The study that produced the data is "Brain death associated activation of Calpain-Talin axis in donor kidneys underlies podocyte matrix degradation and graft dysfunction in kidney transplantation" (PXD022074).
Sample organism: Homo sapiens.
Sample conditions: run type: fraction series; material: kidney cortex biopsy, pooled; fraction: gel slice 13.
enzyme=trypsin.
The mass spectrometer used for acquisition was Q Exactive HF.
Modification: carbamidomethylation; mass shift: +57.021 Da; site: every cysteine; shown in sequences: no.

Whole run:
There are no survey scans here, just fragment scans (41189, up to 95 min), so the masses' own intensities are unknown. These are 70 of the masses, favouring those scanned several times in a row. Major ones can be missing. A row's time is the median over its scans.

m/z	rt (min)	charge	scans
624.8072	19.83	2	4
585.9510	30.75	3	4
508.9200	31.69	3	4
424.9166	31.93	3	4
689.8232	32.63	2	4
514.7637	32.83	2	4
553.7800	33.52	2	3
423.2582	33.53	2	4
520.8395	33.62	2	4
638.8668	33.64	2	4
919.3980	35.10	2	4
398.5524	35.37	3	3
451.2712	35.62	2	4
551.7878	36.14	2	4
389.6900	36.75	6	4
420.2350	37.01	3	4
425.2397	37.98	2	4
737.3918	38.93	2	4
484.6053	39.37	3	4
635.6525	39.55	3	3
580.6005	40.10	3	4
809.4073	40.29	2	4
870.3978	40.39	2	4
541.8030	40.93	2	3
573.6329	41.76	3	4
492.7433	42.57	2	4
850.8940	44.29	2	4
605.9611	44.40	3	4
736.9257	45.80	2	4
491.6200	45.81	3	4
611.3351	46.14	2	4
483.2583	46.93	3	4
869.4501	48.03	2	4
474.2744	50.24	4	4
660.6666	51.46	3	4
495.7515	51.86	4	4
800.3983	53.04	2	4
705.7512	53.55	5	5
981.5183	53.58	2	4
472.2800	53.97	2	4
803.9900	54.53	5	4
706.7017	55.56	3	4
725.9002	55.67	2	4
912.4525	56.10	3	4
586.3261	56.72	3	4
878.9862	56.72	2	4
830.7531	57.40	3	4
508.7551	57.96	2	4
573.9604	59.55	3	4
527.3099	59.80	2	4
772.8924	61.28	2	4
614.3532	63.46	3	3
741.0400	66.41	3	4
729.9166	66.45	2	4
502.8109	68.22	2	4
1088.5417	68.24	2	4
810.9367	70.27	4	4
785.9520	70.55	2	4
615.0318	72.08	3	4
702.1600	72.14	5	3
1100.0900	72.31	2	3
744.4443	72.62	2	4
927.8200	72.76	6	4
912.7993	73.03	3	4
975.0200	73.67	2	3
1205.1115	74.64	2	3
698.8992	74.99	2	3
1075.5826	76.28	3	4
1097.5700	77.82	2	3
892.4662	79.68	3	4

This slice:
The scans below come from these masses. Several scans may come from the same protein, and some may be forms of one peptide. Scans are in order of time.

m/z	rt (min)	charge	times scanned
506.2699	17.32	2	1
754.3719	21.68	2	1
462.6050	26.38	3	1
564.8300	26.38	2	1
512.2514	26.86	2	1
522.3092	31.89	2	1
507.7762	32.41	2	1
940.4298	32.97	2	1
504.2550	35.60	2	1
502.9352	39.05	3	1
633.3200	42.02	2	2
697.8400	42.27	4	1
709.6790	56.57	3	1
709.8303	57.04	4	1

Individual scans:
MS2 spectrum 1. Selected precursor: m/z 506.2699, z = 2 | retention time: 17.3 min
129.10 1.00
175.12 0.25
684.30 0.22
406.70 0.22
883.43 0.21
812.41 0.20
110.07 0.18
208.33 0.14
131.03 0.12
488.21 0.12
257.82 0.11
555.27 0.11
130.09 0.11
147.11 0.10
Matches:
1. KAKEHNER, probability 99%
Protein: Peptidyl-prolyl cis-trans isomerase FKBP5 (FKBP5, Q13451)
Fragment matches: 175.12 = y1 | 684.30 = y5 | 406.70 = y6²⁺ | 883.43 = y7 | 812.41 = y6 | 110.07 = imm(H) | 555.27 = y4

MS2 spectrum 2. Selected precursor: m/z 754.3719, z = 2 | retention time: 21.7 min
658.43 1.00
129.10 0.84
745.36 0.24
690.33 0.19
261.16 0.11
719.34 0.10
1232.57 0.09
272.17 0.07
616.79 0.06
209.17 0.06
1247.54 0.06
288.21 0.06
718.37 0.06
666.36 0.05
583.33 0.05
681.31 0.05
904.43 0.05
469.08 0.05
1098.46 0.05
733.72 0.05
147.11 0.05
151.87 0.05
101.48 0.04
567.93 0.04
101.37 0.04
Matches:
1. KFAEQDAKEEANK, probability 99%
Protein: Peptidyl-prolyl cis-trans isomerase FKBP5 (FKBP5, Q13451)
Fragment matches: 129.10 = y1-H2O | 745.36 = parent-H2O²⁺ | 690.33 = y12²⁺ | 261.16 = y2 | 719.34 = b6 | 1232.57 = y11 | 616.79 = y11²⁺ | 718.37 = y6 | 681.31 = b12²⁺ | 904.43 = y8 | 147.11 = y1

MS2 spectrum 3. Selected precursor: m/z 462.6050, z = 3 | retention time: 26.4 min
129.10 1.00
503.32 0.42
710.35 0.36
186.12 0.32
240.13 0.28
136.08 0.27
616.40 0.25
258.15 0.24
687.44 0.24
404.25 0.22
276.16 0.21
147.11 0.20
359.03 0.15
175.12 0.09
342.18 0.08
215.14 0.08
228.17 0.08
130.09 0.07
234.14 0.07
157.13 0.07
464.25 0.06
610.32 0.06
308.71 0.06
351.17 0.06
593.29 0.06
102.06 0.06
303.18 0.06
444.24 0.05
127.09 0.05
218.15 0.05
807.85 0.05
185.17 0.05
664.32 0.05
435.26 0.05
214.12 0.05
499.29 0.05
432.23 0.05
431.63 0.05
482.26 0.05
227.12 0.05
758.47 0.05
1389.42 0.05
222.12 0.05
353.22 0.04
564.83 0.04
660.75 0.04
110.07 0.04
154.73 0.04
Matches:
1. EKLEQAAIVKEK, probability 99%
Protein: Peptidyl-prolyl cis-trans isomerase FKBP5 (FKBP5, Q13451)
Fragment matches: 129.10 = y1-H2O | 503.32 = y4 | 240.13 = b2-H2O | 616.40 = y5 | 258.15 = b2 | 687.44 = y6 | 404.25 = y3 | 276.16 = y2 | 147.11 = y1 | 228.17 = internal-VK | 130.09 = y1-NH3 | 610.32 = b5-H2O | 308.71 = y5²⁺ | 102.06 = a1 | 435.26 = y8-NH3²⁺ | 499.29 = y9-H2O²⁺ | 482.26 = b4-H2O | 758.47 = y7 | 353.22 = b3-H2O | 564.83 = y10²⁺

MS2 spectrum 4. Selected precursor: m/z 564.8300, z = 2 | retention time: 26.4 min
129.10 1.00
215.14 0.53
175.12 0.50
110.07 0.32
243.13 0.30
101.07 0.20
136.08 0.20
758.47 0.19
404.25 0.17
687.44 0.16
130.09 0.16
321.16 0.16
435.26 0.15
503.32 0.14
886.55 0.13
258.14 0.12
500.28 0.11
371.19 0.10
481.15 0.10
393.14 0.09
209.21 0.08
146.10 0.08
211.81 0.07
Compared with scan 3, the neutral mass is about 257.15 Da lighter. Shared peaks include that scan's y3, y4, y6 and y7.
Matches:
1. LEQAAIVKEK, probability 80%
Protein: Peptidyl-prolyl cis-trans isomerase FKBP5 (FKBP5, Q13451), if the peptide is right
Fragment matches: 129.10 = y1-H2O | 215.14 = a2 | 243.13 = b2 | 101.07 = imm(Q) | 758.47 = y7 | 404.25 = y3 | 687.44 = y6 | 130.09 = y1-NH3 | 435.26 = y8-NH3²⁺ | 503.32 = y4 | 886.55 = y8 | 258.14 = y2-H2O | 371.19 = b3

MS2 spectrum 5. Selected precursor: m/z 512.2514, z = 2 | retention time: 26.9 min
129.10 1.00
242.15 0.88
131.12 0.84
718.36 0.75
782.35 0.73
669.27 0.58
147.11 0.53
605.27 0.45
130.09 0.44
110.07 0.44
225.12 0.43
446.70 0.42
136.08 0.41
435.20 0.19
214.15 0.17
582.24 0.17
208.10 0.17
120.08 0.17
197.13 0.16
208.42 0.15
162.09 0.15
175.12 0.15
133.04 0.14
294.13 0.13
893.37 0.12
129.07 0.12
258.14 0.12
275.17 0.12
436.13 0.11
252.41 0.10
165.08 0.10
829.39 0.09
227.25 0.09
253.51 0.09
Matches:
1. LQISM[+15.9949]CQK, probability 99%
Protein: Peptidyl-prolyl cis-trans isomerase FKBP5 (FKBP5, Q13451)
Fragment matches: 129.10 = y1-H2O | 242.15 = b2 | 782.35 = y6 | 669.27 = y5 | 147.11 = y1 | 605.27 = y5-CH4SO | 130.09 = y1-NH3 | 225.12 = b2-NH3 | 446.70 = y7-H2O²⁺ | 435.20 = y3 | 214.15 = a2 | 582.24 = y4 | 133.04 = imm(C(cam)) | 893.37 = y7-NH3 | 258.14 = y2-NH3 | 275.17 = y2 | 436.13 = internal-M[+15.9949]CQ

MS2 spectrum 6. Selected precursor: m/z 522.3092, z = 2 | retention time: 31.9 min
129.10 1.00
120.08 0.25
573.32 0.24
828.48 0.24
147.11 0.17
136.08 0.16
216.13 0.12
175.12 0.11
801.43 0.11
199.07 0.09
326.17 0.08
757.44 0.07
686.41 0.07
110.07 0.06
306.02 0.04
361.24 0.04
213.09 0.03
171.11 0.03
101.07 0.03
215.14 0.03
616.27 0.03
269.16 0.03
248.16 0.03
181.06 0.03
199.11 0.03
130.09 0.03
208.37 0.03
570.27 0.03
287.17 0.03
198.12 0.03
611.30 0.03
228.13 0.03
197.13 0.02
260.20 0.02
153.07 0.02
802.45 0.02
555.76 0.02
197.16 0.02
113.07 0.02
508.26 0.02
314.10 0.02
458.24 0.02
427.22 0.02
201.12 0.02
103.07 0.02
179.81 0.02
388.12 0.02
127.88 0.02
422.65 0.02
Matches:
1. SKAALPDLTK, probability 99%
Protein: DnaJ homolog subfamily C member 3 (DNAJC3, Q13217)
Fragment matches: 129.10 = y1-H2O | 573.32 = y5 | 828.48 = y8 | 147.11 = y1 | 216.13 = b2 | 326.17 = internal-LPD | 757.44 = y7 | 686.41 = y6 | 361.24 = y3 | 269.16 = b3-H2O | 248.16 = y2 | 199.11 = b2-NH3 | 130.09 = y1-NH3 | 287.17 = b3 | 198.12 = b2-H2O | 427.22 = internal-PDLT

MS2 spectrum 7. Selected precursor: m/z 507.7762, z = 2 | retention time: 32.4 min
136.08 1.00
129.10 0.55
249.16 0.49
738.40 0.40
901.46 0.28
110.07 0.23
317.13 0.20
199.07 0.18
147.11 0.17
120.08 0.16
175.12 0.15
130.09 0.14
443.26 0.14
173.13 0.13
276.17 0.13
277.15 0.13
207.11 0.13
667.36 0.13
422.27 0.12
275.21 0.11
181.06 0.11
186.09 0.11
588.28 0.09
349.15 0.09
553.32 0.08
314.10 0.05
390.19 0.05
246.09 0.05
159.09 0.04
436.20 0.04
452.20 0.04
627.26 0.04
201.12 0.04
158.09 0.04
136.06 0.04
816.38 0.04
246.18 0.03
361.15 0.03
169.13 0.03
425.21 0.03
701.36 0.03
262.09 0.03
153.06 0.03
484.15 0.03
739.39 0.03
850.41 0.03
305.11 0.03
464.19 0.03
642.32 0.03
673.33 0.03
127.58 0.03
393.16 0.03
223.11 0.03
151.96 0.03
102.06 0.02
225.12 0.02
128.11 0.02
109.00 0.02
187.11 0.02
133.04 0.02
Matches:
1. IYANMFKK, probability 99%
Protein: Peptidyl-prolyl cis-trans isomerase FKBP5 (FKBP5, Q13451)
Fragment matches: 136.08 = imm(Y) | 129.10 = y1-H2O | 249.16 = a2 | 738.40 = y6 | 901.46 = y7 | 317.13 = internal-ANM | 147.11 = y1 | 120.08 = imm(F) | 130.09 = y1-NH3 | 276.17 = internal-FK | 277.15 = b2 | 667.36 = y5 | 422.27 = y3 | 275.21 = y2 | 186.09 = internal-AN | 349.15 = internal-YAN | 553.32 = y4 | 246.09 = internal-NM | 158.09 = internal-AN-CO | 393.16 = internal-NMF

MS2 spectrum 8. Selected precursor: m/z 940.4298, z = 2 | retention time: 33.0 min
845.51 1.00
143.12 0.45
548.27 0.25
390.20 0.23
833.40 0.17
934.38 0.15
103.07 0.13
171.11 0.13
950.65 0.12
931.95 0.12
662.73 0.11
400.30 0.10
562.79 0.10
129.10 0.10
Matches:
1. AVECCDKALGLDSANEK, probability 90%
Protein: Peptidyl-prolyl cis-trans isomerase FKBP5 (FKBP5, Q13451)
Fragment matches: 143.12 = a2 | 548.27 = y5 | 390.20 = y3 | 833.40 = y8 | 934.38 = b8 | 171.11 = b2 | 129.10 = y1-H2O

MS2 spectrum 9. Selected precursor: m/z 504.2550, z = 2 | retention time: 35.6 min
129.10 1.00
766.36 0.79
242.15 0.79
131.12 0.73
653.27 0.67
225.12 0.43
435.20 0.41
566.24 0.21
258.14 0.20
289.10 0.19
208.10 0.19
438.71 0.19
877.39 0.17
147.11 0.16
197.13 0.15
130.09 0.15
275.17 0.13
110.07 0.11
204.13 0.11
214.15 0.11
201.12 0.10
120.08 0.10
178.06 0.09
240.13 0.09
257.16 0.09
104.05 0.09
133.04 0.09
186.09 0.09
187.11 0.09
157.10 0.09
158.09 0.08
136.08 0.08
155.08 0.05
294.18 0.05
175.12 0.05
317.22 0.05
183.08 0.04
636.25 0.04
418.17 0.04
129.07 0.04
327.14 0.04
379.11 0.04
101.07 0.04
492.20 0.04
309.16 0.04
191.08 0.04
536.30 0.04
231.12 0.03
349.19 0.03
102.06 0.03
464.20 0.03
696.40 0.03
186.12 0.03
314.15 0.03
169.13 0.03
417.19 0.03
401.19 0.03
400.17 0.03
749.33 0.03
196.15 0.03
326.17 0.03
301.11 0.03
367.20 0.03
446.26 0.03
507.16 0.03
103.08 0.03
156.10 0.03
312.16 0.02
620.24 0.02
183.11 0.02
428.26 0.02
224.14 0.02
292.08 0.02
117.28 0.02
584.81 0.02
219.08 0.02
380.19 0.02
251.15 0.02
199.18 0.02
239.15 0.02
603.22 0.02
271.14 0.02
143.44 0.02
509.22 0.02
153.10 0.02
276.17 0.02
Against scan 5, this peptide measures about 15.99 Da lighter. Recurring here: that scan's b2, y1, y2 and y3. Moved by the same mass: scan 5's y4 to 566.24, y5 to 653.27, y6 to 766.36.
Matches:
1. LQISMCQK, probability 99%
Protein: Peptidyl-prolyl cis-trans isomerase FKBP5 (FKBP5, Q13451)
Fragment matches: 129.10 = y1-H2O | 766.36 = y6 | 242.15 = b2 | 653.27 = y5 | 225.12 = b2-NH3 | 435.20 = y3 | 566.24 = y4 | 258.14 = y2-NH3 | 289.10 = internal-CQ | 438.71 = y7-H2O²⁺ | 877.39 = y7-NH3 | 147.11 = y1 | 130.09 = y1-NH3 | 275.17 = y2 | 214.15 = a2 | 201.12 = internal-IS | 257.16 = y2-H2O | 104.05 = imm(M) | 133.04 = imm(C(cam)) | 636.25 = y5-NH3 | 418.17 = y3-NH3 | 327.14 = y5²⁺ | 379.11 = internal-SMC | 101.07 = imm(Q) | 191.08 = internal-SM-CO | 417.19 = y3-H2O | 749.33 = y6-NH3 | 183.11 = internal-IS-H2O | 224.14 = b2-H2O | 292.08 = internal-MC | 219.08 = internal-SM

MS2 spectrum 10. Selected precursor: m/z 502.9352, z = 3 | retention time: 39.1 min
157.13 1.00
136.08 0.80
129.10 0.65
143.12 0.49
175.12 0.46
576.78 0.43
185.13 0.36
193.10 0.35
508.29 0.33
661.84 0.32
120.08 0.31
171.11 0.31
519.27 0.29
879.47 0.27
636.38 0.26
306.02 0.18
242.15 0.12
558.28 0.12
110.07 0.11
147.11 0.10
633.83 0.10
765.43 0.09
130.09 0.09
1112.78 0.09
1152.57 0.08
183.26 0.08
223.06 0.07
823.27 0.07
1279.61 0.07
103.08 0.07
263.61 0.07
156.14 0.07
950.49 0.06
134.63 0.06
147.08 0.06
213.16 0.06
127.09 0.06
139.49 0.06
Matches:
1. ALGLDSANEKGLYR, probability 99%
Protein: Peptidyl-prolyl cis-trans isomerase FKBP5 (FKBP5, Q13451)
Fragment matches: 157.13 = a2 | 136.08 = imm(Y) | 143.12 = internal-LG-CO | 175.12 = y1 | 576.78 = y10²⁺ | 185.13 = b2 | 508.29 = y4 | 661.84 = y12²⁺ | 171.11 = internal-LG | 519.27 = y9²⁺ | 879.47 = y7 | 636.38 = y5 | 242.15 = b3 | 765.43 = y6 | 1152.57 = y10 | 950.49 = y8

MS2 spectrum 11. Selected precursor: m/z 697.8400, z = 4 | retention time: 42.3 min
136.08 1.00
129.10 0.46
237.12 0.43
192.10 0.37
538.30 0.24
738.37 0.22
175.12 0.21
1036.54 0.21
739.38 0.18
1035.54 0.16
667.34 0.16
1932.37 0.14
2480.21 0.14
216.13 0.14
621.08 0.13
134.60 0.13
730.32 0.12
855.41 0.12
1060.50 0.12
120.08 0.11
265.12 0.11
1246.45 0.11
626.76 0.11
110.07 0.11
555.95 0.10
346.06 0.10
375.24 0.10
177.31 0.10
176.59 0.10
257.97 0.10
Matches:
1. YTDATSKYESVM[+15.9949]KTEPSIAEYTVR via the M+3 peak, probability 90%
Protein: DnaJ homolog subfamily C member 3 (DNAJC3, Q13217)
Fragment matches: 136.08 = imm(Y) | 237.12 = a2 | 538.30 = y4 | 738.37 = y6 | 175.12 = y1 | 1036.54 = y9 13C | 1035.54 = y9 | 667.34 = y5 | 216.13 = internal-SK | 855.41 = y15-NH3²⁺ | 265.12 = b2 | 375.24 = y3

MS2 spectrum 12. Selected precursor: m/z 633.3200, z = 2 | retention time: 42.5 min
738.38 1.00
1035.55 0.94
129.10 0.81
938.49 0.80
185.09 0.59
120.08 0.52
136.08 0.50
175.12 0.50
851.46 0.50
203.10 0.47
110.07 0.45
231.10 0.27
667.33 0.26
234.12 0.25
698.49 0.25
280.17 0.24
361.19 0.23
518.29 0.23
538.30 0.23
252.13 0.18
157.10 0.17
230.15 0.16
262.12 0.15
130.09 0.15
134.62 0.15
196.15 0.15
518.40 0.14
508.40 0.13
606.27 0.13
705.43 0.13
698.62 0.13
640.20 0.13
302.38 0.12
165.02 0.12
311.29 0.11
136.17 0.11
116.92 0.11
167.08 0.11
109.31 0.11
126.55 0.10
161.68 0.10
Matches:
1. TEPSIAEYTVR, probability 99%
Protein: DnaJ homolog subfamily C member 3 (DNAJC3, Q13217)
Fragment matches: 738.38 = y6 | 1035.55 = y9 | 938.49 = y8 | 185.09 = internal-PS | 136.08 = imm(Y) | 175.12 = y1 | 851.46 = y7 | 203.10 = a2 | 231.10 = b2 | 667.33 = y5 | 518.29 = y9²⁺ | 538.30 = y4 | 157.10 = internal-PS-CO | 167.08 = internal-PS-H2O

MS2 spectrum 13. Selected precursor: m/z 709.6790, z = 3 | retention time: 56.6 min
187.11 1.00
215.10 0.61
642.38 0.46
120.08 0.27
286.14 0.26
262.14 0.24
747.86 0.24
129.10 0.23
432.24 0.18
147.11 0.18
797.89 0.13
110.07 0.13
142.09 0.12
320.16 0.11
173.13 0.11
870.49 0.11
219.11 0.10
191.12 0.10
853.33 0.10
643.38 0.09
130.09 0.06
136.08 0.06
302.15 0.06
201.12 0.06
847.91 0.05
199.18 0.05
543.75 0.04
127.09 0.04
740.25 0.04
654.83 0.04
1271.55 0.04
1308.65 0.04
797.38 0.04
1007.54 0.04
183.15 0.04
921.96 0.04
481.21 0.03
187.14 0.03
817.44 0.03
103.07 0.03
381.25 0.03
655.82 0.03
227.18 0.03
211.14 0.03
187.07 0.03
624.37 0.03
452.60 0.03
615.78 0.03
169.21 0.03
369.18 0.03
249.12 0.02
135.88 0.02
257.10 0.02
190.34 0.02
Matches:
1. DVAFTVGEGEDHDIPIGIDK, probability 99%
Protein: Peptidyl-prolyl cis-trans isomerase FKBP5 (FKBP5, Q13451)
Fragment matches: 187.11 = a2 | 215.10 = b2 | 642.38 = y6 | 120.08 = imm(F) | 286.14 = b3 | 262.14 = y2 | 747.86 = y14²⁺ | 129.10 = y1-H2O | 432.24 = y4 | 147.11 = y1 | 110.07 = imm(H) | 320.16 = internal-AFT | 173.13 = internal-TV-CO | 870.49 = y8 | 219.11 = internal-AF | 191.12 = internal-AF-CO | 130.09 = y1-NH3 | 302.15 = internal-AFT-H2O | 201.12 = internal-TV | 847.91 = y16²⁺ | 654.83 = y12²⁺ | 1308.65 = y12 | 797.38 = y15²⁺ | 1007.54 = y9 | 183.15 = internal-IP-CO | 481.21 = internal-DHDI | 381.25 = internal-IPIG | 211.14 = internal-IP | 624.37 = y6-H2O | 249.12 = internal-FT

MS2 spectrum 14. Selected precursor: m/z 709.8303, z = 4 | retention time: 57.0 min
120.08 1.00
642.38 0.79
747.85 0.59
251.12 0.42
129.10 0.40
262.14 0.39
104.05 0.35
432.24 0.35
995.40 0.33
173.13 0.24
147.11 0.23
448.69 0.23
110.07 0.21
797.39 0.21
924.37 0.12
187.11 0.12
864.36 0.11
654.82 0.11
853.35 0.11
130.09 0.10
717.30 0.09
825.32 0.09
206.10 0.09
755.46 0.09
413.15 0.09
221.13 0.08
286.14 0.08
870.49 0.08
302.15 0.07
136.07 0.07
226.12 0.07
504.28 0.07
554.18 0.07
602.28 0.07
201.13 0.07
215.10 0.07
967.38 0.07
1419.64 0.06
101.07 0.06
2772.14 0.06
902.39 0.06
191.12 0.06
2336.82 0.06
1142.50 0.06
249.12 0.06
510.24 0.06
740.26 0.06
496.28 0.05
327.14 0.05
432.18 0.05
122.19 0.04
Compared with scan 13, the neutral mass is about 709.28 Da heavier. Shared peaks include that scan's y1, y2, y4, y6, y8, y12²⁺, y14²⁺ and y15²⁺. Moved by the same mass: that scan's b2 to 924.37 (b7 here), b3 to 995.40 (b8 here).
Matches:
1. MFDCRDVAFTVGEGEDHDIPIGIDK, probability 99%
Protein: Peptidyl-prolyl cis-trans isomerase FKBP5 (FKBP5, Q13451)
Fragment matches: 120.08 = imm(F) | 642.38 = y6 | 747.85 = y14²⁺ | 251.12 = a2 | 129.10 = y1-H2O | 262.14 = y2 | 104.05 = imm(M) | 432.24 = y4 | 995.40 = b8 | 147.11 = y1 | 110.07 = imm(H) | 797.39 = y15²⁺ | 924.37 = b7 | 187.11 = internal-DV-CO | 654.82 = y12²⁺ | 130.09 = y1-NH3 | 755.46 = y7 | 413.15 = b6²⁺ | 221.13 = internal-FT-CO | 286.14 = internal-DVA | 870.49 = y8 | 504.28 = y9²⁺ | 554.18 = b4 | 215.10 = internal-DV | 1142.50 = b9 | 249.12 = internal-FT | 496.28 = internal-PIGID

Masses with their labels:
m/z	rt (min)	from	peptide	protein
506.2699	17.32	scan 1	KAKEHNER	FKBP5
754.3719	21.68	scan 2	KFAEQDAKEEANK	FKBP5
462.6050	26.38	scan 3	EKLEQAAIVKEK	FKBP5
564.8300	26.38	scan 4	LEQAAIVKEK (uncertain)	FKBP5, if the peptide is right
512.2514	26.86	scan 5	LQISM[+15.9949]CQK	FKBP5
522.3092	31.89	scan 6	SKAALPDLTK	DNAJC3
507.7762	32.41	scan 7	IYANMFKK	FKBP5
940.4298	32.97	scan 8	AVECCDKALGLDSANEK	FKBP5
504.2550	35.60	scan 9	LQISMCQK	FKBP5
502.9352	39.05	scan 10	ALGLDSANEKGLYR	FKBP5
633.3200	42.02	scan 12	TEPSIAEYTVR	DNAJC3
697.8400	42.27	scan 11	YTDATSKYESVM[+15.9949]KTEPSIAEYTVR via the M+3 peak	DNAJC3
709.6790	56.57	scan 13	DVAFTVGEGEDHDIPIGIDK	FKBP5
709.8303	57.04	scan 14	MFDCRDVAFTVGEGEDHDIPIGIDK	FKBP5

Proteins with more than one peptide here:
- Scans 1, 2, 3, 5, 7, 8, 9, 10, 13 and 14: 9 peptides of Peptidyl-prolyl cis-trans isomerase FKBP5 (FKBP5, Q13451). These scans cover residues 180-204, 263-274, 336-356, 389-404 and 408-427 of its 457 residues. Scan 4 may belong here too.
- Scans 6, 11 and 12: 3 peptides of DnaJ homolog subfamily C member 3 (DNAJC3, Q13217). These scans cover residues 87-96 and 284-307 of its 504 residues.